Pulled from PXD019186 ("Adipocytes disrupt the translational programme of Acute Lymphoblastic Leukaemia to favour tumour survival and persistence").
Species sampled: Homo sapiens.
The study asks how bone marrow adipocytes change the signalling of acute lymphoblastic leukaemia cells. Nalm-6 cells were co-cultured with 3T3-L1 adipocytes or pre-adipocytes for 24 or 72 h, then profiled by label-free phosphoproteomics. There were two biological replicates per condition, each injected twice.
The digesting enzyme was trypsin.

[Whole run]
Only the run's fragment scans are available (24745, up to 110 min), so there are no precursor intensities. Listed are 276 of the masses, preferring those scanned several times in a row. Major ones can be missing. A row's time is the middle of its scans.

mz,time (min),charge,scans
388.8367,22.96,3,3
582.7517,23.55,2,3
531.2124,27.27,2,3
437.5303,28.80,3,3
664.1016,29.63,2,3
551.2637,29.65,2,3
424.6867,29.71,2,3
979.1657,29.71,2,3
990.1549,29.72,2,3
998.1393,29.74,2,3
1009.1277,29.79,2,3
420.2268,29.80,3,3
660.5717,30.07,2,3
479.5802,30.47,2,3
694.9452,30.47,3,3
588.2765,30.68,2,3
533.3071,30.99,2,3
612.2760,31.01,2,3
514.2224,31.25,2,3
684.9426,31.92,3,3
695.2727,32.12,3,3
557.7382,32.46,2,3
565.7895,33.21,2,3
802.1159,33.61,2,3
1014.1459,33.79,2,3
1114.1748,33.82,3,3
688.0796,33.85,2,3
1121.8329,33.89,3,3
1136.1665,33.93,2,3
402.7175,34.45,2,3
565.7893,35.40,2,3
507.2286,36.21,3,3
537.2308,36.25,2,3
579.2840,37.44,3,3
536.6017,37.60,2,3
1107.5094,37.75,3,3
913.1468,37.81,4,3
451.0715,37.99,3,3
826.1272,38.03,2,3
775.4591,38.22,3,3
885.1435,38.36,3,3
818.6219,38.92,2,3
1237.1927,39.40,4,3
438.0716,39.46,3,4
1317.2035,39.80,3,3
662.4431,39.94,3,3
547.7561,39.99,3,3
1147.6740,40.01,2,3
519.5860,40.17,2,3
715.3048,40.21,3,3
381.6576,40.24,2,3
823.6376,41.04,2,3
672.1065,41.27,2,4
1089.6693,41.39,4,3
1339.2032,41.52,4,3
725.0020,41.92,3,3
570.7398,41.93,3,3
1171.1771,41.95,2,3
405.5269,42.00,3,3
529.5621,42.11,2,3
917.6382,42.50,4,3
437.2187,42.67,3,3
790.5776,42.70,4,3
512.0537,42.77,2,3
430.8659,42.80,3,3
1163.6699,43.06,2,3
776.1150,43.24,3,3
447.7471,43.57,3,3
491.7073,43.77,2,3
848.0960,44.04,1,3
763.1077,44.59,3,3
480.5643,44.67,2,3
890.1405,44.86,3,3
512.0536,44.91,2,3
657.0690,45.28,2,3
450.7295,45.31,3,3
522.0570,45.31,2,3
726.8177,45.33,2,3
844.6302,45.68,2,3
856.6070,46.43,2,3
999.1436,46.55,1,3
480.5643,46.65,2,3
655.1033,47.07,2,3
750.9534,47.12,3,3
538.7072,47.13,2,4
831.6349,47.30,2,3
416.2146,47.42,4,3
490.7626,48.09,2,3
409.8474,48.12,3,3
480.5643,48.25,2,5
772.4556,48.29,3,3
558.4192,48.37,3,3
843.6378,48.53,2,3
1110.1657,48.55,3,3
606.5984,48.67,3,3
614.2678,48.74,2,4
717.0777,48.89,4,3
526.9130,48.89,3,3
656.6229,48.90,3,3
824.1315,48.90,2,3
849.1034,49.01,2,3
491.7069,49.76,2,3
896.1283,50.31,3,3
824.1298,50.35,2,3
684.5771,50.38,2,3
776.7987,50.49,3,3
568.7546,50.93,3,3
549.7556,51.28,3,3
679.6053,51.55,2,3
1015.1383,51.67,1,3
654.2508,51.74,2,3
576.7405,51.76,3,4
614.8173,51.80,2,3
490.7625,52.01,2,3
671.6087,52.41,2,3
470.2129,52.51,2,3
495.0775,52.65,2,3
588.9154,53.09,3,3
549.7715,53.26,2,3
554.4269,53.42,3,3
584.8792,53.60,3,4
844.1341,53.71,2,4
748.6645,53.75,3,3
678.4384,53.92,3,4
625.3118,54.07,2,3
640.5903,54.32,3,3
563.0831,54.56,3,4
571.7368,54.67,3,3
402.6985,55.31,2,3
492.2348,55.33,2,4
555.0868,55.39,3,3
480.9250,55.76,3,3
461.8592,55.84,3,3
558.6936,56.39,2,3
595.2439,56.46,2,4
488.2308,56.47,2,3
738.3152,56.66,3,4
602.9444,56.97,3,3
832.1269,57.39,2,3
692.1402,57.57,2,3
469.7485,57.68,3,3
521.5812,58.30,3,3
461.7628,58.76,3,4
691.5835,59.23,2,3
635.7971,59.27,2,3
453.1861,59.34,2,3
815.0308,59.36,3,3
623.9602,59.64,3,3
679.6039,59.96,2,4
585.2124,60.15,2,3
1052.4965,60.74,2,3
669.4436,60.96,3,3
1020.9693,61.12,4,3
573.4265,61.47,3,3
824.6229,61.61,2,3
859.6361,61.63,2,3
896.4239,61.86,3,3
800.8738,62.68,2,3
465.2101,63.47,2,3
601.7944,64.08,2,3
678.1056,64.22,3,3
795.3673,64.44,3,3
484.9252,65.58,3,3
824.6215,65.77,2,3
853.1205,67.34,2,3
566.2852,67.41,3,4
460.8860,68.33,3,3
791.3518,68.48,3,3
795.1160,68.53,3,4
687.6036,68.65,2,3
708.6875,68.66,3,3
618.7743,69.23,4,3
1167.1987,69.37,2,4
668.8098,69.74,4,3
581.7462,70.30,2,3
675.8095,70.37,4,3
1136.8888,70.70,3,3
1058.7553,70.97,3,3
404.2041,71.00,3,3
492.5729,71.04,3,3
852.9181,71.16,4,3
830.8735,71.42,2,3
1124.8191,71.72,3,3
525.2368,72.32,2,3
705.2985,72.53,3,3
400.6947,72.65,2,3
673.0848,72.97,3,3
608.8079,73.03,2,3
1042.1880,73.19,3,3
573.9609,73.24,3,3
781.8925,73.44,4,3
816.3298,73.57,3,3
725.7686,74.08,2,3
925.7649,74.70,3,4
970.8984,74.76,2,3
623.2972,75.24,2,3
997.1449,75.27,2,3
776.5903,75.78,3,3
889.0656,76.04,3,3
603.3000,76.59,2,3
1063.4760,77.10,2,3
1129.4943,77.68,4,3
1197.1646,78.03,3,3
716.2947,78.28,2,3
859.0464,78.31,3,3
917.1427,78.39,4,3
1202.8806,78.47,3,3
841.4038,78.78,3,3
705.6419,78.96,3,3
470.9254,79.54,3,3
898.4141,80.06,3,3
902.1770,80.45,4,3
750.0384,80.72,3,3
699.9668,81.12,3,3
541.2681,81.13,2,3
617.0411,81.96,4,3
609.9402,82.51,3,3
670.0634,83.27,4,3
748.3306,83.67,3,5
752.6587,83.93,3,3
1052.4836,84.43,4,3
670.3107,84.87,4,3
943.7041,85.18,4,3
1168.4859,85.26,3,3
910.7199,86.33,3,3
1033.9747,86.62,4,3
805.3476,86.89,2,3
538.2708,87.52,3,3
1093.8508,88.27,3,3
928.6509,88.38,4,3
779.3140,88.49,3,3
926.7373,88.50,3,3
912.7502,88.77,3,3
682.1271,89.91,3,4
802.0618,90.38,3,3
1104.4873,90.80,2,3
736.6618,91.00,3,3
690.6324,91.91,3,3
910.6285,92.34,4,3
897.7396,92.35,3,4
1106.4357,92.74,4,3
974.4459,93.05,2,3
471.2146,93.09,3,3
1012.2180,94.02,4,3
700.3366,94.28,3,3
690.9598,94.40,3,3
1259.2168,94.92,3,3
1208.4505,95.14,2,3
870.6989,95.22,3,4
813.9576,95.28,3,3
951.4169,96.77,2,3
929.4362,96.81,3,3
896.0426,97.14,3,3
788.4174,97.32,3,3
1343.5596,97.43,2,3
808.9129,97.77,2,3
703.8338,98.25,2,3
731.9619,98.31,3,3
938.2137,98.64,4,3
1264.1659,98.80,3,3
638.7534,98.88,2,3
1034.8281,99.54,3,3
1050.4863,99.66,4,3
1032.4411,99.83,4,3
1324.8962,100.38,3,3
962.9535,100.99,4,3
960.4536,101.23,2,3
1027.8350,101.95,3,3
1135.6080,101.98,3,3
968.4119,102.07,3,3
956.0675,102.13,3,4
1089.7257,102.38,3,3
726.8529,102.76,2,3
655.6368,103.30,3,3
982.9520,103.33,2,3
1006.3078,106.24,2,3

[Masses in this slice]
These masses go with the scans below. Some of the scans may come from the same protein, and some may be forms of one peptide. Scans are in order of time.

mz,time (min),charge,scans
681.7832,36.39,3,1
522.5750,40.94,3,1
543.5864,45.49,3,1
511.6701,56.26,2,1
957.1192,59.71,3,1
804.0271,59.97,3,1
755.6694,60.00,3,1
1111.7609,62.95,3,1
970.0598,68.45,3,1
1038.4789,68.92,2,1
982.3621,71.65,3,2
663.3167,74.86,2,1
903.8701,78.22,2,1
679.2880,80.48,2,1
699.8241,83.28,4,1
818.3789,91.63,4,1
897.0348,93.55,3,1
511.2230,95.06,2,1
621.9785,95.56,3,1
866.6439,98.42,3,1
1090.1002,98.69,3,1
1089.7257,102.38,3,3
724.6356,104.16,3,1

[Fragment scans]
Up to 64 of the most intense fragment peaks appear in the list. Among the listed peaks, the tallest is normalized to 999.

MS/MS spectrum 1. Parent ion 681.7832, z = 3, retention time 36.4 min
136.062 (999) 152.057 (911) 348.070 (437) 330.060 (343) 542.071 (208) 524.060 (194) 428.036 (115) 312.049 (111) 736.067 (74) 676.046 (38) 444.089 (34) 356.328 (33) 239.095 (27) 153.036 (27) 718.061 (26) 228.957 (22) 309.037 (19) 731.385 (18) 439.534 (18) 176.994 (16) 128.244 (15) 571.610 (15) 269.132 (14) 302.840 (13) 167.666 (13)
Assignment: unassigned

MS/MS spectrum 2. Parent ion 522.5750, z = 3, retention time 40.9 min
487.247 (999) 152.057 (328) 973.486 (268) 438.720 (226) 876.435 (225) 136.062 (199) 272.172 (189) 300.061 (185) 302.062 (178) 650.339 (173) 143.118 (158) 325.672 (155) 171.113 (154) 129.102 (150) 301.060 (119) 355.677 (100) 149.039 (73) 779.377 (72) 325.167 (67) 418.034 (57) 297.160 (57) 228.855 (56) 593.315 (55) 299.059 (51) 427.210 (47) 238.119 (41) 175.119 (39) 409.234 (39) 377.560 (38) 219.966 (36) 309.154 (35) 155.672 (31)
Assignment: VASS[+79.9663]PAPPEGPSHPR (leaning, 80%); VAS[+79.9663]SPAPPEGPSHPR (doubtful, 15%)
The peaks do not settle the modification site.
Protein: Citron Rho-interacting kinase (CIT, O14578)
Peak annotations (best match):
487.247 (999)[y9(2+)] 152.057 (328)[unknown] 973.486 (268)[y9] 438.720 (226)[y8(2+)] 876.435 (225)[y8] 136.062 (199)[unknown] 272.172 (189)[y2] 300.061 (185)[unknown] 302.062 (178)[unknown] 650.339 (173)[y6] 143.118 (158)[a2] 325.672 (155)[y6(2+)] 171.113 (154)[b2] 129.102 (150)[unknown] 301.060 (119)[unknown] 355.677 (100)[unknown] 149.039 (73)[unknown] 779.377 (72)[y7] 325.167 (67)[unknown] 418.034 (57)[unknown] 297.160 (57)[y5(2+)] 228.855 (56)[unknown] 593.315 (55)[y5] 299.059 (51)[unknown] 427.210 (47)[unknown] 238.119 (41)[unknown] 175.119 (39)[y1] 409.234 (39)[y3] 377.560 (38)[unknown] 219.966 (36)[unknown] 309.154 (35)[unknown] 155.672 (31)[unknown]

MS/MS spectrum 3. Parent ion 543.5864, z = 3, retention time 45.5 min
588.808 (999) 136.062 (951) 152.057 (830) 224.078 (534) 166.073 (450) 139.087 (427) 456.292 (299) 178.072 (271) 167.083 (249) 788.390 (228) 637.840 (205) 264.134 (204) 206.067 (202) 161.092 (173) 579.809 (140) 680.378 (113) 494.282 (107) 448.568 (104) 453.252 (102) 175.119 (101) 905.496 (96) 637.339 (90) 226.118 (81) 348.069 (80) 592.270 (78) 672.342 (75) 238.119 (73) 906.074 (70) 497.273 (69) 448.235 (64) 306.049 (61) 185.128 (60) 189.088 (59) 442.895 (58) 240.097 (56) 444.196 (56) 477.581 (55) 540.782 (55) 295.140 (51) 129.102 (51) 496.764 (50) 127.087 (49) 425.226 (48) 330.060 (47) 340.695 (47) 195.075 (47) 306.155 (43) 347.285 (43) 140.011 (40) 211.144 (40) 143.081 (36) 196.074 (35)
Assignment: TSS[+79.9663]PPSSPQHSPALR (fairly confident, 90%); TS[+79.9663]SPPSSPQHSPALR (doubtful, 5%)
The peaks do not settle the modification site.
Protein: PR domain zinc finger protein 2 (PRDM2, Q13029)
Peak annotations (best match):
588.808 (999)[y11(2+)] 136.062 (951)[unknown] 152.057 (830)[unknown] 224.078 (534)[unknown] 166.073 (450)[unknown] 139.087 (427)[unknown] 456.292 (299)[y4] 178.072 (271)[unknown] 167.083 (249)[unknown] 788.390 (228)[unknown] 637.840 (205)[unknown] 264.134 (204)[unknown] 206.067 (202)[unknown] 161.092 (173)[a2] 579.809 (140)[y11-H2O(2+)] 680.378 (113)[y6] 494.282 (107)[unknown] 448.568 (104)[unknown] 453.252 (102)[y8(2+)] 175.119 (101)[y1] 905.496 (96)[y8] 637.339 (90)[y12(2+)] 226.118 (81)[unknown] 348.069 (80)[unknown] 592.270 (78)[unknown] 672.342 (75)[unknown] 238.119 (73)[unknown] 906.074 (70)[unknown] 497.273 (69)[unknown] 448.235 (64)[unknown] 306.049 (61)[unknown] 185.128 (60)[unknown] 189.088 (59)[b2] 442.895 (58)[unknown] 240.097 (56)[unknown] 444.196 (56)[unknown] 477.581 (55)[unknown] 540.782 (55)[unknown] 295.140 (51)[unknown] 129.102 (51)[unknown] 496.764 (50)[y9(2+)] 127.087 (49)[unknown] 425.226 (48)[y12(3+)] 330.060 (47)[unknown] 340.695 (47)[y6(2+)] 195.075 (47)[unknown] 306.155 (43)[unknown] 347.285 (43)[unknown] 140.011 (40)[unknown] 211.144 (40)[unknown] 143.081 (36)[unknown] 196.074 (35)[unknown]

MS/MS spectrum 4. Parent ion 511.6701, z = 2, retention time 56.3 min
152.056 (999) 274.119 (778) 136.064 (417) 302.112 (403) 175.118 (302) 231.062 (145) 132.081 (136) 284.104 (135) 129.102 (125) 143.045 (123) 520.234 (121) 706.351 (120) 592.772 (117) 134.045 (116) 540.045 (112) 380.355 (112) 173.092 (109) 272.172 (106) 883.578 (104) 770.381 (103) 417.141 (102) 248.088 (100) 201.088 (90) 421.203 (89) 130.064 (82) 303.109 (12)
Assignment: DWDDDQND (confident, 98%)
Protein: T-complex protein 1 subunit theta (CCT8, P50990)
Peak annotations:
152.056 (999)[unknown] 274.119 (778)[a2] 136.064 (417)[unknown] 302.112 (403)[b2] 175.118 (302)[unknown] 231.062 (145)[y2-NH3] 132.081 (136)[unknown] 284.104 (135)[b2-H2O] 129.102 (125)[unknown] 143.045 (123)[unknown] 520.234 (121)[unknown] 706.351 (120)[unknown] 592.772 (117)[unknown] 134.045 (116)[y1] 540.045 (112)[unknown] 380.355 (112)[unknown] 173.092 (109)[unknown] 272.172 (106)[unknown] 883.578 (104)[unknown] 770.381 (103)[unknown] 417.141 (102)[b3] 248.088 (100)[y2] 201.088 (90)[unknown] 421.203 (89)[unknown] 130.064 (82)[unknown] 303.109 (12)[unknown]

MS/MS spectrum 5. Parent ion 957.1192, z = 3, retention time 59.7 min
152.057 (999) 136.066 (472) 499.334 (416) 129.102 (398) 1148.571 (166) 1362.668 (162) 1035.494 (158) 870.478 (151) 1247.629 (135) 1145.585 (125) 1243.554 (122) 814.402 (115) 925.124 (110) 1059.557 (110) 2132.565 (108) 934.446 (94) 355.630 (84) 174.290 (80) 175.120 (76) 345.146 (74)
Assignment: KVTGTEGSSSTLVDYTSTSSTGGS[+79.9663]PVRK (leaning, 75%); KVTGTEGSSSTLVDYTSTSS[+79.9663]TGGSPVRK (doubtful, 5%); KVTGTEGSSSTLVDYTSTSST[+79.9663]GGSPVRK (doubtful, 5%); other (doubtful, 15%)
The peaks do not settle the modification site.
Protein: E3 ubiquitin-protein ligase RBBP6 (RBBP6, Q7Z6E9)
Peak annotations (best match):
152.057 (999)[unknown] 136.066 (472)[unknown] 499.334 (416)[y4] 129.102 (398)[y1-H2O] 1148.571 (166)[b12] 1362.668 (162)[b14] 1035.494 (158)[b11] 870.478 (151)[y9-H3PO4] 1247.629 (135)[b13] 1145.585 (125)[y12-H3PO4] 1243.554 (122)[y12] 814.402 (115)[unknown] 925.124 (110)[unknown] 1059.557 (110)[unknown] 2132.565 (108)[unknown] 934.446 (94)[b10] 355.630 (84)[unknown] 174.290 (80)[unknown] 175.120 (76)[unknown] 345.146 (74)[unknown]

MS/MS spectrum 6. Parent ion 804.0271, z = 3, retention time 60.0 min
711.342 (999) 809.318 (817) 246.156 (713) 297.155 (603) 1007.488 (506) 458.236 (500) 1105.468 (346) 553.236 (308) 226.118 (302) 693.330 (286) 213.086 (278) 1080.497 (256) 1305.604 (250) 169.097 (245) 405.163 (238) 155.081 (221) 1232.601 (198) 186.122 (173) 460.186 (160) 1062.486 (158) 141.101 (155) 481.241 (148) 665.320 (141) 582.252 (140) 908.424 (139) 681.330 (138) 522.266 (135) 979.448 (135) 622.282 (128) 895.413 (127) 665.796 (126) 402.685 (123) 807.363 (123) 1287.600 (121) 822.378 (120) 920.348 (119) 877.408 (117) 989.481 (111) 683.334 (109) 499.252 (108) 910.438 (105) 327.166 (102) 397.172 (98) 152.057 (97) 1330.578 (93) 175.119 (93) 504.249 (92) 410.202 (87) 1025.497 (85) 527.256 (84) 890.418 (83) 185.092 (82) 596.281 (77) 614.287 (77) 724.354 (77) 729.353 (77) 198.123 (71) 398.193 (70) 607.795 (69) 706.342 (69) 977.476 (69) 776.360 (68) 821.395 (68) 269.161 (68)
Assignment: GGAPDPSPGATATPGAPAQPSS[+79.9663]PDAR (fairly confident, 95%)
Protein: Zinc finger and BTB domain-containing protein 7A (ZBTB7A, O95365)
Peak annotations:
711.342 (999)[y7-H3PO4] 809.318 (817)[y7] 246.156 (713)[y2] 297.155 (603)[int PAQ] 1007.488 (506)[y10-H3PO4] 458.236 (500)[y4] 1105.468 (346)[y10] 553.236 (308)[y10(2+)] 226.118 (302)[int QP] 693.330 (286)[unknown] 213.086 (278)[int PD] 1080.497 (256)[b13] 1305.604 (250)[b16] 169.097 (245)[int AP] 405.163 (238)[y7(2+)] 155.081 (221)[int PG] 1232.601 (198)[y13-H3PO4] 186.122 (173)[unknown] 460.186 (160)[y8-H2O(2+)] 1062.486 (158)[b13-H2O] 141.101 (155)[int AP-CO] 481.241 (148)[int PAQPS] 665.320 (141)[unknown] 582.252 (140)[b7] 908.424 (139)[unknown] 681.330 (138)[unknown] 522.266 (135)[int PGAPAQ] 979.448 (135)[b12] 622.282 (128)[unknown] 895.413 (127)[unknown] 665.796 (126)[y13(2+)] 402.685 (123)[unknown] 807.363 (123)[b10] 1287.600 (121)[b16-H2O] 822.378 (120)[unknown] 920.348 (119)[y8-NH3] 877.408 (117)[unknown] 989.481 (111)[unknown] 683.334 (109)[unknown] 499.252 (108)[int PGATAT] 910.438 (105)[y9-H3PO4] 327.166 (102)[int PGAT] 397.172 (98)[int PDPS] 152.057 (97)[unknown] 1330.578 (93)[y13] 175.119 (93)[y1] 504.249 (92)[y10-H3PO4(2+)] 410.202 (87)[int PSPGA] 1025.497 (85)[unknown] 527.256 (84)[y5-H3PO4] 890.418 (83)[unknown] 185.092 (82)[int PS] 596.281 (77)[unknown] 614.287 (77)[y6-H3PO4] 724.354 (77)[unknown] 729.353 (77)[unknown] 198.123 (71)[int QP-CO] 398.193 (70)[unknown] 607.795 (69)[unknown] 706.342 (69)[unknown] 977.476 (69)[unknown] 776.360 (68)[unknown] 821.395 (68)[unknown] 269.161 (68)[unknown]

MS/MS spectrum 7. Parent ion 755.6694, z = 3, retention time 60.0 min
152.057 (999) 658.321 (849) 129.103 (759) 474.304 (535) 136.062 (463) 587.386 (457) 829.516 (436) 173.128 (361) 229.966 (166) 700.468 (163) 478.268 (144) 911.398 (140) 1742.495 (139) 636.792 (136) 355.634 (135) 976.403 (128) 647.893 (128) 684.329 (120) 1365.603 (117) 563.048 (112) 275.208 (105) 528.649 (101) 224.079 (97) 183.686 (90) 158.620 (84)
Assignment: S[+79.9663]LKESEQES[+79.9663]EEEILAQKK (tentative, 40%); SLKES[+79.9663]EQES[+79.9663]EEEILAQKK (doubtful, 25%); S[+79.9663]LKES[+79.9663]EQESEEEILAQKK (doubtful, 25%)
The peaks do not settle the modification site.
Protein: HIRA-interacting protein 3 (HIRIP3, Q9BW71)
Peak annotations (best match):
152.057 (999)[unknown] 658.321 (849)[unknown] 129.103 (759)[y1-H2O] 474.304 (535)[y4] 136.062 (463)[unknown] 587.386 (457)[y5] 829.516 (436)[y7] 173.128 (361)[unknown] 229.966 (166)[unknown] 700.468 (163)[y6] 478.268 (144)[unknown] 911.398 (140)[unknown] 1742.495 (139)[unknown] 636.792 (136)[unknown] 355.634 (135)[unknown] 976.403 (128)[unknown] 647.893 (128)[unknown] 684.329 (120)[unknown] 1365.603 (117)[unknown] 563.048 (112)[unknown] 275.208 (105)[y2] 528.649 (101)[unknown] 224.079 (97)[unknown] 183.686 (90)[unknown] 158.620 (84)[unknown]

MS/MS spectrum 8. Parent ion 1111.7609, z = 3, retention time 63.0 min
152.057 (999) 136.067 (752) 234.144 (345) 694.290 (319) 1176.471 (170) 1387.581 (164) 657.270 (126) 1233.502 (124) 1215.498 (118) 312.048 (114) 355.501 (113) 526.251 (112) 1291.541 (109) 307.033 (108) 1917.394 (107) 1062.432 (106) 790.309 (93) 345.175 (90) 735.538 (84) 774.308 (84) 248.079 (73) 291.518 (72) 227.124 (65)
Assignment: GYNHGQGSYSYSNSYNS[+79.9663]PGGGGGSDYNYESK (doubtful, 20%); GYNHGQGS[+79.9663]YSYSNSYNSPGGGGGSDYNYESK (doubtful, 10%); GYNHGQGSYS[+79.9663]YSNSYNSPGGGGGSDYNYESK (doubtful, 10%); GYNHGQGSYSYSNS[+79.9663]YNSPGGGGGSDYNYESK (doubtful, 5%); other (tentative, 55%)
The peaks do not settle the modification site.
Protein: Interleukin enhancer-binding factor 3 (ILF3, Q12906), if the peptide is right
Peak annotations (best match):
152.057 (999)[unknown] 136.067 (752)[unknown] 234.144 (345)[y2] 694.290 (319)[y14(2+)] 1176.471 (170)[y11] 1387.581 (164)[y14] 657.270 (126)[b6] 1233.502 (124)[y12] 1215.498 (118)[y12-H2O] 312.048 (114)[unknown] 355.501 (113)[unknown] 526.251 (112)[y4] 1291.541 (109)[unknown] 307.033 (108)[unknown] 1917.394 (107)[unknown] 1062.432 (106)[y9] 790.309 (93)[unknown] 345.175 (90)[y3-H2O] 735.538 (84)[unknown] 774.308 (84)[unknown] 248.079 (73)[unknown] 291.518 (72)[unknown] 227.124 (65)[unknown]

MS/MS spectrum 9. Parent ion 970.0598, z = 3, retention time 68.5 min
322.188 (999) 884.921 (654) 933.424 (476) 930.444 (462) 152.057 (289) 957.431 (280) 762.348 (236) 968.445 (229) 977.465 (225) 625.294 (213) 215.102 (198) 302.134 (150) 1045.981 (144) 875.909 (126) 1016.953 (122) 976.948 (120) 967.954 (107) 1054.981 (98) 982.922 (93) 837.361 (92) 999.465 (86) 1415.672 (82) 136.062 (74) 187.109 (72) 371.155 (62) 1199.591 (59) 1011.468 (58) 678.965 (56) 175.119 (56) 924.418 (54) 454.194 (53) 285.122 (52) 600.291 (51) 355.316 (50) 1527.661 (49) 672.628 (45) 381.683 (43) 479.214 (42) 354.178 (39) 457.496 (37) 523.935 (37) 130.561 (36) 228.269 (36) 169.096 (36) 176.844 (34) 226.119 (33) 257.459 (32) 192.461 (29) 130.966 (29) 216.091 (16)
Assignment: VDSSTNSSPS[+79.9663]PQQSESLS[+79.9663]PAHTSDFR (tentative, 40%); VDSSTNSS[+79.9663]PSPQQSESLS[+79.9663]PAHTSDFR (doubtful, 30%); VDSSTNS[+79.9663]SPSPQQSESLS[+79.9663]PAHTSDFR (doubtful, 10%); other (doubtful, 20%)
The peaks do not settle the modification site.
Protein: B-cell CLL/lymphoma 7 protein family member B (BCL7B, Q9BQE9), if the peptide is right
Peak annotations (best match):
322.188 (999)[y2] 884.921 (654)[y16-H3PO4(2+)] 933.424 (476)[unknown] 930.444 (462)[y8] 152.057 (289)[unknown] 957.431 (280)[unknown] 762.348 (236)[y6] 968.445 (229)[unknown] 977.465 (225)[unknown] 625.294 (213)[y5] 215.102 (198)[b2] 302.134 (150)[b3] 1045.981 (144)[unknown] 875.909 (126)[unknown] 1016.953 (122)[y18-H3PO4(2+)] 976.948 (120)[unknown] 967.954 (107)[unknown] 1054.981 (98)[unknown] 982.922 (93)[unknown] 837.361 (92)[unknown] 999.465 (86)[y9-H3PO4] 1415.672 (82)[y13-H3PO4] 136.062 (74)[unknown] 187.109 (72)[a2] 371.155 (62)[b4-H2O] 1199.591 (59)[y11-H3PO4] 1011.468 (58)[unknown] 678.965 (56)[unknown] 175.119 (56)[y1] 924.418 (54)[unknown] 454.194 (53)[unknown] 285.122 (52)[unknown] 600.291 (51)[y11-H3PO4(2+)] 355.316 (50)[unknown] 1527.661 (49)[unknown] 672.628 (45)[unknown] 381.683 (43)[y6(2+)] 479.214 (42)[unknown] 354.178 (39)[int PQQ] 457.496 (37)[unknown] 523.935 (37)[unknown] 130.561 (36)[unknown] 228.269 (36)[unknown] 169.096 (36)[int PA] 176.844 (34)[unknown] 226.119 (33)[int PQ] 257.459 (32)[unknown] 192.461 (29)[unknown] 130.966 (29)[unknown] 216.091 (16)[unknown]

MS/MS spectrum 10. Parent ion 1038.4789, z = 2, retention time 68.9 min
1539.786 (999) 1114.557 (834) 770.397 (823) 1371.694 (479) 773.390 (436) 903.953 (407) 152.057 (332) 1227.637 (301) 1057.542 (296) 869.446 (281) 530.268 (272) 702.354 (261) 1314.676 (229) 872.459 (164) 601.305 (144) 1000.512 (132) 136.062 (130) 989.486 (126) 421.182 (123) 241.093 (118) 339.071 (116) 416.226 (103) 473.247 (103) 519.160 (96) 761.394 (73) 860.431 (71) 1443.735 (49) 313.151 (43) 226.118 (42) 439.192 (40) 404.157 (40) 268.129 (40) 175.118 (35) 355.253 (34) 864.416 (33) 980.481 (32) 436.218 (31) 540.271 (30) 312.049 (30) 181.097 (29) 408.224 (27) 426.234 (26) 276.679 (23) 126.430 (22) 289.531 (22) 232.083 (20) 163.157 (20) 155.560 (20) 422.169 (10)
Assignment: NGS[+79.9663]PTPAGSLGGGAVATAGGPGSR (confident, 99%)
Protein: Protein FAM117B (FAM117B, Q6P1L5)
Peak annotations:
1539.786 (999)[y19] 1114.557 (834)[y14] 770.397 (823)[y19(2+)] 1371.694 (479)[y17] 773.390 (436)[y9] 903.953 (407)[y22-H3PO4(2+)] 152.057 (332)[unknown] 1227.637 (301)[y15] 1057.542 (296)[y13] 869.446 (281)[y21(2+)] 530.268 (272)[y6] 702.354 (261)[y8] 1314.676 (229)[y16] 872.459 (164)[y10] 601.305 (144)[y7] 1000.512 (132)[y12] 136.062 (130)[unknown] 989.486 (126)[prec-H3PO4(2+)] 421.182 (123)[unknown] 241.093 (118)[b3-H3PO4] 339.071 (116)[b3] 416.226 (103)[y4] 473.247 (103)[y5] 519.160 (96)[b5-H2O] 761.394 (73)[y19-H2O(2+)] 860.431 (71)[unknown] 1443.735 (49)[unknown] 313.151 (43)[int PAGS] 226.118 (42)[int PAG] 439.192 (40)[b5-H3PO4] 404.157 (40)[unknown] 268.129 (40)[unknown] 175.118 (35)[y1] 355.253 (34)[unknown] 864.416 (33)[b10-H3PO4] 980.481 (32)[unknown] 436.218 (31)[unknown] 540.271 (30)[unknown] 312.049 (30)[unknown] 181.097 (29)[unknown] 408.224 (27)[unknown] 426.234 (26)[int PAGSL] 276.679 (23)[unknown] 126.430 (22)[unknown] 289.531 (22)[unknown] 232.083 (20)[unknown] 163.157 (20)[unknown] 155.560 (20)[unknown] 422.169 (10)[unknown]

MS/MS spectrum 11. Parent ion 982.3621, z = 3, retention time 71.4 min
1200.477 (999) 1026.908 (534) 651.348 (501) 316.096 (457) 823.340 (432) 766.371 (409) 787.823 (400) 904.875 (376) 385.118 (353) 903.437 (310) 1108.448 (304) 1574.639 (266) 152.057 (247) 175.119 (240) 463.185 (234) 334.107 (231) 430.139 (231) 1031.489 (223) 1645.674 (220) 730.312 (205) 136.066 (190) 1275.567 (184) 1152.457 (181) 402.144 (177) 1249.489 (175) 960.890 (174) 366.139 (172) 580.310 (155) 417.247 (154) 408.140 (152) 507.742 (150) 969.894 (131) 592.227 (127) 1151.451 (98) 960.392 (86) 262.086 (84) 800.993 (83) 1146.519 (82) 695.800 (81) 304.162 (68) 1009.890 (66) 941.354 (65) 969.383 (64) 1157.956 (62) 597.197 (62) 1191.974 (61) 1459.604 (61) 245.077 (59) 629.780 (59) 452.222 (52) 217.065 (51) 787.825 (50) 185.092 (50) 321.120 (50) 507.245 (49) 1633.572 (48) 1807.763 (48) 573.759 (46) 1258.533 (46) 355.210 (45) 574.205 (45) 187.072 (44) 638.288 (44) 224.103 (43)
Assignment: EGM[+15.9949]NPSYDEYADS[+79.9663]DEDQHDAYLER (confident, 99%)
Protein: FACT complex subunit SSRP1 (SSRP1, Q08945)
Peak annotations:
1200.477 (999)[y20-H3PO4(2+)] 1026.908 (534)[y17-H3PO4(2+)] 651.348 (501)[y5] 316.096 (457)[b3-H2O] 823.340 (432)[y14-H3PO4(2+)] 766.371 (409)[y6] 787.823 (400)[y13-H3PO4(2+)] 904.875 (376)[y15-H3PO4(2+)] 385.118 (353)[unknown] 903.437 (310)[y7] 1108.448 (304)[y18-H3PO4(2+)] 1574.639 (266)[y13-H3PO4] 152.057 (247)[unknown] 175.119 (240)[y1] 463.185 (234)[int PSYD] 334.107 (231)[b3] 430.139 (231)[b4-H2O] 1031.489 (223)[y8] 1645.674 (220)[y14-H3PO4] 730.312 (205)[y12-H3PO4(2+)] 136.066 (190)[unknown] 1275.567 (184)[y10] 1152.457 (181)[unknown] 402.144 (177)[unknown] 1249.489 (175)[y20(2+)] 960.890 (174)[unknown] 366.139 (172)[unknown] 580.310 (155)[y4] 417.247 (154)[y3] 408.140 (152)[int YDE] 507.742 (150)[y8-NH3(2+)] 969.894 (131)[unknown] 592.227 (127)[int PSYDE] 1151.451 (98)[unknown] 960.392 (86)[unknown] 262.086 (84)[int M[+15.9949]N] 800.993 (83)[unknown] 1146.519 (82)[y9] 695.800 (81)[y11(2+)] 304.162 (68)[y2] 1009.890 (66)[unknown] 941.354 (65)[unknown] 969.383 (64)[y16-H3PO4(2+)] 1157.956 (62)[unknown] 597.197 (62)[unknown] 1191.974 (61)[unknown] 1459.604 (61)[y12-H3PO4] 245.077 (59)[int DE] 629.780 (59)[y10-NH3(2+)] 452.222 (52)[y7(2+)] 217.065 (51)[unknown] 787.825 (50)[unknown] 185.092 (50)[int PS] 321.120 (50)[unknown] 507.245 (49)[y8-H2O(2+)] 1633.572 (48)[unknown] 1807.763 (48)[unknown] 573.759 (46)[y9(2+)] 1258.533 (46)[y10-NH3] 355.210 (45)[unknown] 574.205 (45)[unknown] 187.072 (44)[b2] 638.288 (44)[y10(2+)] 224.103 (43)[unknown]

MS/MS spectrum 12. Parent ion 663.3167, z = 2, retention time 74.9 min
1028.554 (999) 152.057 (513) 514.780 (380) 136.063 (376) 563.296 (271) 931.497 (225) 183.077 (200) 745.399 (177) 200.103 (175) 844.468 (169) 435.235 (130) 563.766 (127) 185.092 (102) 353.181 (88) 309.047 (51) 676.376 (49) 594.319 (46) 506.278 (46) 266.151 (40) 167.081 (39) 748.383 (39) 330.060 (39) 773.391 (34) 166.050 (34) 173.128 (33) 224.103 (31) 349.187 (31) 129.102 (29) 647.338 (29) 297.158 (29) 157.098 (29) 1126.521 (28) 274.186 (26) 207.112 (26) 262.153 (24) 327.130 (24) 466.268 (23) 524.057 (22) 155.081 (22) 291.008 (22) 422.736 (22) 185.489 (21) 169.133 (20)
Assignment: AQPSVS[+79.9663]LGAPYR (confident, 99%)
Protein: RNA-binding protein 14 (RBM14, Q96PK6)
Peak annotations:
1028.554 (999)[y10-H3PO4] 152.057 (513)[unknown] 514.780 (380)[y10-H3PO4(2+)] 136.063 (376)[unknown] 563.296 (271)[y5] 931.497 (225)[y9-H3PO4] 183.077 (200)[b2-NH3] 745.399 (177)[y7-H3PO4] 200.103 (175)[b2] 844.468 (169)[y8-H3PO4] 435.235 (130)[y3] 563.766 (127)[y10(2+)] 185.092 (102)[int PS] 353.181 (88)[unknown] 309.047 (51)[unknown] 676.376 (49)[y6] 594.319 (46)[unknown] 506.278 (46)[y4] 266.151 (40)[unknown] 167.081 (39)[int PS-H2O] 748.383 (39)[unknown] 330.060 (39)[unknown] 773.391 (34)[unknown] 166.050 (34)[unknown] 173.128 (33)[unknown] 224.103 (31)[unknown] 349.187 (31)[unknown] 129.102 (29)[unknown] 647.338 (29)[unknown] 297.158 (29)[b3] 157.098 (29)[int PS-CO] 1126.521 (28)[y10] 274.186 (26)[unknown] 207.112 (26)[unknown] 262.153 (24)[unknown] 327.130 (24)[unknown] 466.268 (23)[unknown] 524.057 (22)[unknown] 155.081 (22)[unknown] 291.008 (22)[unknown] 422.736 (22)[y8-H3PO4(2+)] 185.489 (21)[unknown] 169.133 (20)[unknown]

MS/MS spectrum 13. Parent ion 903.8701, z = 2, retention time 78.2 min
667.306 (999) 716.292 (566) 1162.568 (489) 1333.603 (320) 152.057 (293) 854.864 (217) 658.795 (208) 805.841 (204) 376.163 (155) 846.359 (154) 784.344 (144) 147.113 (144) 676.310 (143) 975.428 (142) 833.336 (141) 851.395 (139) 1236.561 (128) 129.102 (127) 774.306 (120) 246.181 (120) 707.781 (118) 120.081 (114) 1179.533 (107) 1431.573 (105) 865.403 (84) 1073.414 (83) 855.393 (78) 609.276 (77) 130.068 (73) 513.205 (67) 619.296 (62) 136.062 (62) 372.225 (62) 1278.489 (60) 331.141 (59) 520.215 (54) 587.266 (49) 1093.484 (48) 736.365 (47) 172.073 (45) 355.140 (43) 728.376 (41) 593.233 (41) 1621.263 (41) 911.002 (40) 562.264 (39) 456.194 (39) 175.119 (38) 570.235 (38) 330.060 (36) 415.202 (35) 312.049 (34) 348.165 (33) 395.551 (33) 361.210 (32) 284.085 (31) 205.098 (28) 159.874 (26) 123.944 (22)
Assignment: FGGNPGGFGNQGGFGNS[+79.9663]R (confident, 99%)
Protein: TAR DNA-binding protein 43 (TARDBP, Q13148)
Peak annotations:
667.306 (999)[y14-H3PO4(2+)] 716.292 (566)[y14(2+)] 1162.568 (489)[unknown] 1333.603 (320)[y14-H3PO4] 152.057 (293)[unknown] 854.864 (217)[unknown] 658.795 (208)[unknown] 805.841 (204)[unknown] 376.163 (155)[b4] 846.359 (154)[unknown] 784.344 (144)[unknown] 147.113 (144)[unknown] 676.310 (143)[y7-H3PO4] 975.428 (142)[y10-H3PO4] 833.336 (141)[unknown] 851.395 (139)[unknown] 1236.561 (128)[y13-H3PO4] 129.102 (127)[unknown] 774.306 (120)[y7] 246.181 (120)[unknown] 707.781 (118)[y14-NH3(2+)] 120.081 (114)[imm. F] 1179.533 (107)[y12-H3PO4] 1431.573 (105)[y14] 865.403 (84)[unknown] 1073.414 (83)[y10] 855.393 (78)[unknown] 609.276 (77)[unknown] 130.068 (73)[unknown] 513.205 (67)[b6-NH3] 619.296 (62)[y6-H3PO4] 136.062 (62)[unknown] 372.225 (62)[unknown] 1278.489 (60)[unknown] 331.141 (59)[unknown] 520.215 (54)[unknown] 587.266 (49)[b7] 1093.484 (48)[unknown] 736.365 (47)[unknown] 172.073 (45)[int GN] 355.140 (43)[unknown] 728.376 (41)[unknown] 593.233 (41)[unknown] 1621.263 (41)[unknown] 911.002 (40)[unknown] 562.264 (39)[y5-H3PO4] 456.194 (39)[b5-NH3] 175.119 (38)[y1] 570.235 (38)[b7-NH3] 330.060 (36)[unknown] 415.202 (35)[y4-H3PO4] 312.049 (34)[unknown] 348.165 (33)[a4] 395.551 (33)[unknown] 361.210 (32)[unknown] 284.085 (31)[unknown] 205.098 (28)[b2] 159.874 (26)[unknown] 123.944 (22)[unknown]

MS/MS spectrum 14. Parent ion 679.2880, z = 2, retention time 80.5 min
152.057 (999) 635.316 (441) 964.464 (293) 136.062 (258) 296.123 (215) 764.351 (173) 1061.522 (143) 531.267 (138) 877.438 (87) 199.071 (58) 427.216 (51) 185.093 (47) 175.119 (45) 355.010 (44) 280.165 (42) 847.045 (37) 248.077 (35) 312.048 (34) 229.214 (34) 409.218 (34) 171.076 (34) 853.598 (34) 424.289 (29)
Assignment: S[+79.9663]EPSLEPESFR (confident, 99%)
Protein: Palmitoyltransferase ZDHHC5 (ZDHHC5, Q9C0B5)
Peak annotations:
152.057 (999)[unknown] 635.316 (441)[y5] 964.464 (293)[y8] 136.062 (258)[unknown] 296.123 (215)[b3-H3PO4] 764.351 (173)[y6] 1061.522 (143)[y9] 531.267 (138)[y9(2+)] 877.438 (87)[y7] 199.071 (58)[b2-H3PO4] 427.216 (51)[int EPSL] 185.093 (47)[int PS] 175.119 (45)[y1] 355.010 (44)[unknown] 280.165 (42)[unknown] 847.045 (37)[unknown] 248.077 (35)[unknown] 312.048 (34)[unknown] 229.214 (34)[unknown] 409.218 (34)[y3] 171.076 (34)[unknown] 853.598 (34)[unknown] 424.289 (29)[unknown]

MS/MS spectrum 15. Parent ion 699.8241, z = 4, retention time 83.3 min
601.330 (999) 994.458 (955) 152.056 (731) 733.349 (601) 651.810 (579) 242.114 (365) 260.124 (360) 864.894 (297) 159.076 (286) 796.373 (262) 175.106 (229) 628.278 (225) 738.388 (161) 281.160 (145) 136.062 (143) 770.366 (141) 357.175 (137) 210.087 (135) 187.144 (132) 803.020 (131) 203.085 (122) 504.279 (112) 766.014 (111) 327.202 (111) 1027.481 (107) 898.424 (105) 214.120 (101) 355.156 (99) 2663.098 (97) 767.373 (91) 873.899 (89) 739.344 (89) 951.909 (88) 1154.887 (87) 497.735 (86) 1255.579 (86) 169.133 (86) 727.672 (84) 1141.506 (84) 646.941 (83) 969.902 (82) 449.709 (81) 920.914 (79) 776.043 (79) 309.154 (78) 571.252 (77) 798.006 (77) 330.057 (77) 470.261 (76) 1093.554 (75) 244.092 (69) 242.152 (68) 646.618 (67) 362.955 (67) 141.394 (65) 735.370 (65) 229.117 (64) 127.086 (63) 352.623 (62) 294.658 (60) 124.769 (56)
Assignment: TGTLQDLIQHGS[+79.9663]PINNEC[+57.0215]HPSLER (confident, 99%)
Protein: Protein TASOR 2 (TASOR2, Q5VWN6)
Peak annotations:
601.330 (999)[y5] 994.458 (955)[unknown] 152.056 (731)[unknown] 733.349 (601)[y12(2+)] 651.810 (579)[unknown] 242.114 (365)[b3-H2O] 260.124 (360)[b3] 864.894 (297)[y15-H3PO4(2+)] 159.076 (286)[b2] 796.373 (262)[y14-H3PO4(2+)] 175.106 (229)[unknown] 628.278 (225)[y10(2+)] 738.388 (161)[y6] 281.160 (145)[unknown] 136.062 (143)[unknown] 770.366 (141)[unknown] 357.175 (137)[int LQD] 210.087 (135)[unknown] 187.144 (132)[unknown] 803.020 (131)[unknown] 203.085 (122)[unknown] 504.279 (112)[y4] 766.014 (111)[y19(3+)] 327.202 (111)[unknown] 1027.481 (107)[y8] 898.424 (105)[y7] 214.120 (101)[unknown] 355.156 (99)[unknown] 2663.098 (97)[unknown] 767.373 (91)[unknown] 873.899 (89)[unknown] 739.344 (89)[unknown] 951.909 (88)[unknown] 1154.887 (87)[unknown] 497.735 (86)[unknown] 1255.579 (86)[unknown] 169.133 (86)[unknown] 727.672 (84)[y18(3+)] 1141.506 (84)[y9] 646.941 (83)[unknown] 969.902 (82)[unknown] 449.709 (81)[y7(2+)] 920.914 (79)[unknown] 776.043 (79)[unknown] 309.154 (78)[unknown] 571.252 (77)[y9(2+)] 798.006 (77)[unknown] 330.057 (77)[unknown] 470.261 (76)[int LQDL] 1093.554 (75)[unknown] 244.092 (69)[int QD] 242.152 (68)[int LQ] 646.618 (67)[unknown] 362.955 (67)[unknown] 141.394 (65)[unknown] 735.370 (65)[unknown] 229.117 (64)[int DL] 127.086 (63)[unknown] 352.623 (62)[unknown] 294.658 (60)[unknown] 124.769 (56)[unknown]

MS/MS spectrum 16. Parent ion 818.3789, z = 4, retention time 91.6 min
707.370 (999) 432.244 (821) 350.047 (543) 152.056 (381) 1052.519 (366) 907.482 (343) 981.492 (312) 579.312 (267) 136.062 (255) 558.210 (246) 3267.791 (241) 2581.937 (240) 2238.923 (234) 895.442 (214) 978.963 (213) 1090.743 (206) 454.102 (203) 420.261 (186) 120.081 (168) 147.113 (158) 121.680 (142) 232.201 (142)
Assignment: N[+0.9840]GDS[+79.9663]QHSASSANVFPKESPTQISIGAFPSTK (tentative, 45%); NGDS[+79.9663]QHSASSAN[+0.9840]VFPKESPTQISIGAFPSTK (doubtful, 10%); other (tentative, 45%)
Protein: Protein TASOR 2 (TASOR2, Q5VWN6), if the peptide is right
Peak annotations (best match):
707.370 (999)[y7] 432.244 (821)[y4] 350.047 (543)[unknown] 152.056 (381)[unknown] 1052.519 (366)[unknown] 907.482 (343)[y9] 981.492 (312)[unknown] 579.312 (267)[y5] 136.062 (255)[unknown] 558.210 (246)[unknown] 3267.791 (241)[unknown] 2581.937 (240)[unknown] 2238.923 (234)[unknown] 895.442 (214)[unknown] 978.963 (213)[unknown] 1090.743 (206)[unknown] 454.102 (203)[unknown] 420.261 (186)[unknown] 120.081 (168)[imm. F] 147.113 (158)[y1] 121.680 (142)[unknown] 232.201 (142)[unknown]

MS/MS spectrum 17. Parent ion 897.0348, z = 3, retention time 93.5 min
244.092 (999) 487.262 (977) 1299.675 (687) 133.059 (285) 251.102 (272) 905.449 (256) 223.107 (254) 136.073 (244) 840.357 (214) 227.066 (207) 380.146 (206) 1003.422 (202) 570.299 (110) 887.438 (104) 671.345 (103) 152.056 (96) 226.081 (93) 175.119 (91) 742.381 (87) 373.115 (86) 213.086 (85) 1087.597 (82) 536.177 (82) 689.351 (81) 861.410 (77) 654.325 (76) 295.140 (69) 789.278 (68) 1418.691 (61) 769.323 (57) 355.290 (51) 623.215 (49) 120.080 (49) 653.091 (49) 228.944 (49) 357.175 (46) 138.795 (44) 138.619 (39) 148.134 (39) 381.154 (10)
Assignment: DQLPDC[+57.0215]YSTT[+79.9663]PGGTLYATT[+79.9663]PGGTR (tentative, 50%); DQLPDC[+57.0215]YS[+79.9663]TTPGGTLYATT[+79.9663]PGGTR (doubtful, 10%); DQLPDC[+57.0215]YST[+79.9663]TPGGTLYATT[+79.9663]PGGTR (doubtful, 10%); DQLPDC[+57.0215]Y[+79.9663]STTPGGTLYATT[+79.9663]PGGTR (doubtful, 10%); other (doubtful, 20%)
The peaks do not settle the modification site.
Protein: Eukaryotic translation initiation factor 4E-binding protein 3 (EIF4EBP3, O60516), if the peptide is right
Peak annotations (best match):
244.092 (999)[b2] 487.262 (977)[y5] 1299.675 (687)[unknown] 133.059 (285)[unknown] 251.102 (272)[int YS] 905.449 (256)[y9-H3PO4] 223.107 (254)[int YS-CO] 136.073 (244)[imm. Y] 840.357 (214)[y8] 227.066 (207)[b2-NH3] 380.146 (206)[unknown] 1003.422 (202)[y9] 570.299 (110)[y6-H3PO4] 887.438 (104)[unknown] 671.345 (103)[y7-H3PO4] 152.056 (96)[unknown] 226.081 (93)[b2-H2O] 175.119 (91)[y1] 742.381 (87)[y8-H3PO4] 373.115 (86)[int PDC[+57.0215]] 213.086 (85)[int PD] 1087.597 (82)[unknown] 536.177 (82)[int PDC[+57.0215]Y] 689.351 (81)[unknown] 861.410 (77)[unknown] 654.325 (76)[unknown] 295.140 (69)[unknown] 789.278 (68)[unknown] 1418.691 (61)[unknown] 769.323 (57)[y7] 355.290 (51)[unknown] 623.215 (49)[int PDC[+57.0215]YS] 120.080 (49)[unknown] 653.091 (49)[unknown] 228.944 (49)[unknown] 357.175 (46)[b3] 138.795 (44)[unknown] 138.619 (39)[unknown] 148.134 (39)[unknown] 381.154 (10)[unknown]

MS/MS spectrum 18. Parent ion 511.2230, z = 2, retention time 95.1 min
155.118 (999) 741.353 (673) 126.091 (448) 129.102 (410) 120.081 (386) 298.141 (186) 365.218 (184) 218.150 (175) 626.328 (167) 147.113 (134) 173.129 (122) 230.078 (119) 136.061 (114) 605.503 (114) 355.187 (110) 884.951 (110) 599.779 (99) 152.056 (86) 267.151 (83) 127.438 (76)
Assignment: S[+79.9663]LDNFFAK (confident, 99%)
Protein: Protein CDV3 homolog (CDV3, Q9UKY7)
Peak annotations:
155.118 (999)[unknown] 741.353 (673)[y6] 126.091 (448)[unknown] 129.102 (410)[y1-H2O] 120.081 (386)[imm. F] 298.141 (186)[b3-H3PO4] 365.218 (184)[y3] 218.150 (175)[y2] 626.328 (167)[y5] 147.113 (134)[y1] 173.129 (122)[unknown] 230.078 (119)[unknown] 136.061 (114)[unknown] 605.503 (114)[unknown] 355.187 (110)[unknown] 884.951 (110)[unknown] 599.779 (99)[unknown] 152.056 (86)[unknown] 267.151 (83)[unknown] 127.438 (76)[unknown]

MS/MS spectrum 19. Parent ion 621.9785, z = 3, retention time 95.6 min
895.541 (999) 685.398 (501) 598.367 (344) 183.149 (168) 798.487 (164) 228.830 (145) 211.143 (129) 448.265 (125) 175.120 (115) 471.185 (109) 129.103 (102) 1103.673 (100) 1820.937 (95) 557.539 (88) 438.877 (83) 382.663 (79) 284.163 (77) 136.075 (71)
Assignment: S[+79.9663]DSQASLTVPLSPQVVR (tentative, 40%); SDS[+79.9663]QASLTVPLSPQVVR (doubtful, 35%); SDSQAS[+79.9663]LTVPLSPQVVR (doubtful, 10%); SDSQASLT[+79.9663]VPLSPQVVR (doubtful, 5%)
The peaks do not settle the modification site.
Protein: Guanine nucleotide exchange protein SMCR8 (SMCR8, Q8TEV9)
Peak annotations (best match):
895.541 (999)[y8] 685.398 (501)[y6] 598.367 (344)[y5] 183.149 (168)[int PL-CO] 798.487 (164)[y7] 228.830 (145)[unknown] 211.143 (129)[int PL] 448.265 (125)[y8(2+)] 175.120 (115)[y1] 471.185 (109)[b5-H3PO4] 129.103 (102)[unknown] 1103.673 (100)[unknown] 1820.937 (95)[unknown] 557.539 (88)[unknown] 438.877 (83)[unknown] 382.663 (79)[unknown] 284.163 (77)[unknown] 136.075 (71)[unknown]

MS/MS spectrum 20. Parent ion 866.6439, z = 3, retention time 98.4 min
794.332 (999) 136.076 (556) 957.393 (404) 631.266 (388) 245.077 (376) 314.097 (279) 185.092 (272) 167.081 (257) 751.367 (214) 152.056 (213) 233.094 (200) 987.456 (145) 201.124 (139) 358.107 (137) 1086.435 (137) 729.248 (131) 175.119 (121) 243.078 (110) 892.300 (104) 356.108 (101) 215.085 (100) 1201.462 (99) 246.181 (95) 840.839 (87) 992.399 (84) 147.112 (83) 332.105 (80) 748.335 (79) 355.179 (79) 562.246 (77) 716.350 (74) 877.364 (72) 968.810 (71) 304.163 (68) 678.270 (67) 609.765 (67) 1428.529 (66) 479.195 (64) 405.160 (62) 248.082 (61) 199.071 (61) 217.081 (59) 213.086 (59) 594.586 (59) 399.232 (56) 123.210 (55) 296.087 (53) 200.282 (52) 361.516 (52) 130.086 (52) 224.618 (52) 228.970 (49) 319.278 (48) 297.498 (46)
Assignment: EMDES[+79.9663]LANLSEDEYYS[+79.9663]EEER (tentative, 50%); EMDESLANLS[+79.9663]EDEYYS[+79.9663]EEER (tentative, 40%)
The peaks do not settle the modification site.
Protein: Lysine-specific histone demethylase 1A (KDM1A, O60341)
Peak annotations (best match):
794.332 (999)[y6-H3PO4] 136.076 (556)[imm. Y] 957.393 (404)[y7-H3PO4] 631.266 (388)[y5-H3PO4] 245.077 (376)[int DE] 314.097 (279)[unknown] 185.092 (272)[unknown] 167.081 (257)[unknown] 751.367 (214)[unknown] 152.056 (213)[unknown] 233.094 (200)[a2] 987.456 (145)[unknown] 201.124 (139)[int LS] 358.107 (137)[b3-H2O] 1086.435 (137)[y8-H3PO4] 729.248 (131)[y5] 175.119 (121)[y1] 243.078 (110)[b2-H2O] 892.300 (104)[y6] 356.108 (101)[unknown] 215.085 (100)[unknown] 1201.462 (99)[y9-H3PO4] 246.181 (95)[unknown] 840.839 (87)[unknown] 992.399 (84)[unknown] 147.112 (83)[unknown] 332.105 (80)[unknown] 748.335 (79)[unknown] 355.179 (79)[unknown] 562.246 (77)[y4] 716.350 (74)[unknown] 877.364 (72)[unknown] 968.810 (71)[unknown] 304.163 (68)[y2] 678.270 (67)[unknown] 609.765 (67)[unknown] 1428.529 (66)[unknown] 479.195 (64)[y7-H3PO4(2+)] 405.160 (62)[unknown] 248.082 (61)[unknown] 199.071 (61)[int SE-H2O] 217.081 (59)[int SE] 213.086 (59)[unknown] 594.586 (59)[unknown] 399.232 (56)[unknown] 123.210 (55)[unknown] 296.087 (53)[unknown] 200.282 (52)[unknown] 361.516 (52)[unknown] 130.086 (52)[unknown] 224.618 (52)[unknown] 228.970 (49)[unknown] 319.278 (48)[unknown] 297.498 (46)[unknown]

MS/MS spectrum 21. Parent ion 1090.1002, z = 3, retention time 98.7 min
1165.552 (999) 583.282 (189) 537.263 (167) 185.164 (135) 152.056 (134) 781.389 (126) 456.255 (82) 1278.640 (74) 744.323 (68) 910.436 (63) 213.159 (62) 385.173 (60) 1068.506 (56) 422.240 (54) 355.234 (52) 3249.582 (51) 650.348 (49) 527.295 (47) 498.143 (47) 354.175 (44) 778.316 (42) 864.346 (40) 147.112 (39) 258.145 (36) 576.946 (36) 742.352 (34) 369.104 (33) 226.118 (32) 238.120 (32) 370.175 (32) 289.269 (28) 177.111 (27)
Assignment: VLS[+79.9663]GNC[+57.0215]NHQEGTSS[+79.9663]DDELPSAEMIDFQK (doubtful, 25%); VLS[+79.9663]GNC[+57.0215]NHQEGTS[+79.9663]SDDELPSAEMIDFQK (doubtful, 20%); VLSGNC[+57.0215]NHQEGTS[+79.9663]S[+79.9663]DDELPSAEMIDFQK (doubtful, 15%); VLS[+79.9663]GNC[+57.0215]NHQEGT[+79.9663]SSDDELPSAEMIDFQK (doubtful, 10%); other (doubtful, 30%)
The peaks do not settle the modification site.
Protein: Intron Large complex component GCFC2 (GCFC2, P16383), if the peptide is right
Peak annotations (best match):
1165.552 (999)[y10] 583.282 (189)[y10(2+)] 537.263 (167)[y4] 185.164 (135)[a2] 152.056 (134)[unknown] 781.389 (126)[y6] 456.255 (82)[unknown] 1278.640 (74)[y11] 744.323 (68)[unknown] 910.436 (63)[y7] 213.159 (62)[b2] 385.173 (60)[int PSAE] 1068.506 (56)[y9] 422.240 (54)[y3] 355.234 (52)[unknown] 3249.582 (51)[unknown] 650.348 (49)[y5] 527.295 (47)[unknown] 498.143 (47)[unknown] 354.175 (44)[unknown] 778.316 (42)[unknown] 864.346 (40)[unknown] 147.112 (39)[y1] 258.145 (36)[y2-NH3] 576.946 (36)[unknown] 742.352 (34)[unknown] 369.104 (33)[unknown] 226.118 (32)[unknown] 238.120 (32)[unknown] 370.175 (32)[unknown] 289.269 (28)[unknown] 177.111 (27)[unknown]

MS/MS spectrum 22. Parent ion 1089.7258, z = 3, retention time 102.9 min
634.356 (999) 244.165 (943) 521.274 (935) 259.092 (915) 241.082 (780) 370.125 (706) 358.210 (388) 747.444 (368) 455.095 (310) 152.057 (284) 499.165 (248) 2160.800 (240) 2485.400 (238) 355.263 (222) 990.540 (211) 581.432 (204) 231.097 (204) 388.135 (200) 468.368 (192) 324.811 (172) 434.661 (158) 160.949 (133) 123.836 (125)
Assignment: EEEEEEQIS[+79.9663]ES[+79.9663]ES[+79.9663]EDEENEIIYNPK (leaning, 75%); other (doubtful, 25%)
Protein: Splicing factor 3A subunit 3 (SF3A3, Q12874), if the peptide is right
Peak annotations:
634.356 (999)[y5] 244.165 (943)[y2] 521.274 (935)[y4] 259.092 (915)[b2] 241.082 (780)[b2-H2O] 370.125 (706)[b3-H2O] 358.210 (388)[y3] 747.444 (368)[y6] 455.095 (310)[unknown] 152.057 (284)[unknown] 499.165 (248)[b4-H2O] 2160.800 (240)[unknown] 2485.400 (238)[unknown] 355.263 (222)[unknown] 990.540 (211)[y8] 581.432 (204)[unknown] 231.097 (204)[a2] 388.135 (200)[b3] 468.368 (192)[unknown] 324.811 (172)[unknown] 434.661 (158)[unknown] 160.949 (133)[unknown] 123.836 (125)[unknown]

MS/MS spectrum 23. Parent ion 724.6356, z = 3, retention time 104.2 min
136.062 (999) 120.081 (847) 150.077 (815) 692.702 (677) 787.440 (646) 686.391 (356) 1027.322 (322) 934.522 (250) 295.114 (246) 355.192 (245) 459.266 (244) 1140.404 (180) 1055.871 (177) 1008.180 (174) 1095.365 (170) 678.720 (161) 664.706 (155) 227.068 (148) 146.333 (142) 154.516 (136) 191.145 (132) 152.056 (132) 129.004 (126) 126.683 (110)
Assignment: KDSDTES[+79.9663]S[+79.9663]DLFTNLNLGR (doubtful, 20%); KDS[+79.9663]DTES[+79.9663]SDLFTNLNLGR (doubtful, 20%); KDS[+79.9663]DTESS[+79.9663]DLFTNLNLGR (doubtful, 15%); KDSDT[+79.9663]ES[+79.9663]SDLFTNLNLGR (doubtful, 15%); other (doubtful, 30%)
The peaks do not settle the modification site.
Protein: Zinc finger protein 330 (ZNF330, Q9Y3S2), if the peptide is right
Peak annotations (best match):
136.062 (999)[unknown] 120.081 (847)[imm. F] 150.077 (815)[unknown] 692.702 (677)[unknown] 787.440 (646)[y7] 686.391 (356)[y6] 1027.322 (322)[b9-H3PO4] 934.522 (250)[y8] 295.114 (246)[unknown] 355.192 (245)[unknown] 459.266 (244)[y4] 1140.404 (180)[b10-H3PO4] 1055.871 (177)[unknown] 1008.180 (174)[unknown] 1095.365 (170)[unknown] 678.720 (161)[unknown] 664.706 (155)[unknown] 227.068 (148)[unknown] 146.333 (142)[unknown] 154.516 (136)[unknown] 191.145 (132)[unknown] 152.056 (132)[unknown] 129.004 (126)[unknown] 126.683 (110)[unknown]

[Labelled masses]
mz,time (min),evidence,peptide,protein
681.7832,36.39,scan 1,unlabelled,-
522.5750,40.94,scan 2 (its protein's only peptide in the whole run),VASS[+79.9663]PAPPEGPSHPR (site uncertain),CIT (rests on one peptide)
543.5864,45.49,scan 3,TSS[+79.9663]PPSSPQHSPALR (site uncertain),PRDM2
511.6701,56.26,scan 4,DWDDDQND,CCT8
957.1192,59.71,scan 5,KVTGTEGSSSTLVDYTSTSSTGGS[+79.9663]PVRK (site uncertain),RBBP6
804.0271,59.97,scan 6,GGAPDPSPGATATPGAPAQPSS[+79.9663]PDAR,ZBTB7A
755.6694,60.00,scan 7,S[+79.9663]LKESEQES[+79.9663]EEEILAQKK (site uncertain),HIRIP3
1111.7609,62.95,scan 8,GYNHGQGSYSYSNSYNS[+79.9663]PGGGGGSDYNYESK (only a guess),"ILF3, if the peptide is right"
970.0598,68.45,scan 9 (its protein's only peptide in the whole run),VDSSTNSSPS[+79.9663]PQQSESLS[+79.9663]PAHTSDFR (only a guess),"BCL7B, if the peptide is right (rests on one peptide)"
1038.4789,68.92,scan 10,NGS[+79.9663]PTPAGSLGGGAVATAGGPGSR,FAM117B
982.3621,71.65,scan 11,EGM[+15.9949]NPSYDEYADS[+79.9663]DEDQHDAYLER,SSRP1
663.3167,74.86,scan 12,AQPSVS[+79.9663]LGAPYR,RBM14
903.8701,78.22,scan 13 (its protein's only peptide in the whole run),FGGNPGGFGNQGGFGNS[+79.9663]R,TARDBP (rests on one peptide)
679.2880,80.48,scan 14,S[+79.9663]EPSLEPESFR,ZDHHC5
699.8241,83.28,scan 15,TGTLQDLIQHGS[+79.9663]PINNEC[+57.0215]HPSLER,TASOR2
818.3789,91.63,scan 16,N[+0.9840]GDS[+79.9663]QHSASSANVFPKESPTQISIGAFPSTK (only a guess),"TASOR2, if the peptide is right"
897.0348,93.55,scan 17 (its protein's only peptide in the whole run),DQLPDC[+57.0215]YSTT[+79.9663]PGGTLYATT[+79.9663]PGGTR (only a guess),"EIF4EBP3, if the peptide is right (rests on one peptide)"
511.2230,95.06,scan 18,S[+79.9663]LDNFFAK,CDV3
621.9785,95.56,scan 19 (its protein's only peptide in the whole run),S[+79.9663]DSQASLTVPLSPQVVR (site uncertain),SMCR8 (rests on one peptide)
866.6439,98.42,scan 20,EMDES[+79.9663]LANLSEDEYYS[+79.9663]EEER (site uncertain),KDM1A
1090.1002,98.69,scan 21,VLS[+79.9663]GNC[+57.0215]NHQEGTSS[+79.9663]DDELPSAEMIDFQK (only a guess),"GCFC2, if the peptide is right"
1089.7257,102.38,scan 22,EEEEEEQIS[+79.9663]ES[+79.9663]ES[+79.9663]EDEENEIIYNPK (uncertain),"SF3A3, if the peptide is right"
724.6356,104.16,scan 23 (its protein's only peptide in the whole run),KDSDTES[+79.9663]S[+79.9663]DLFTNLNLGR (only a guess),"ZNF330, if the peptide is right (rests on one peptide)"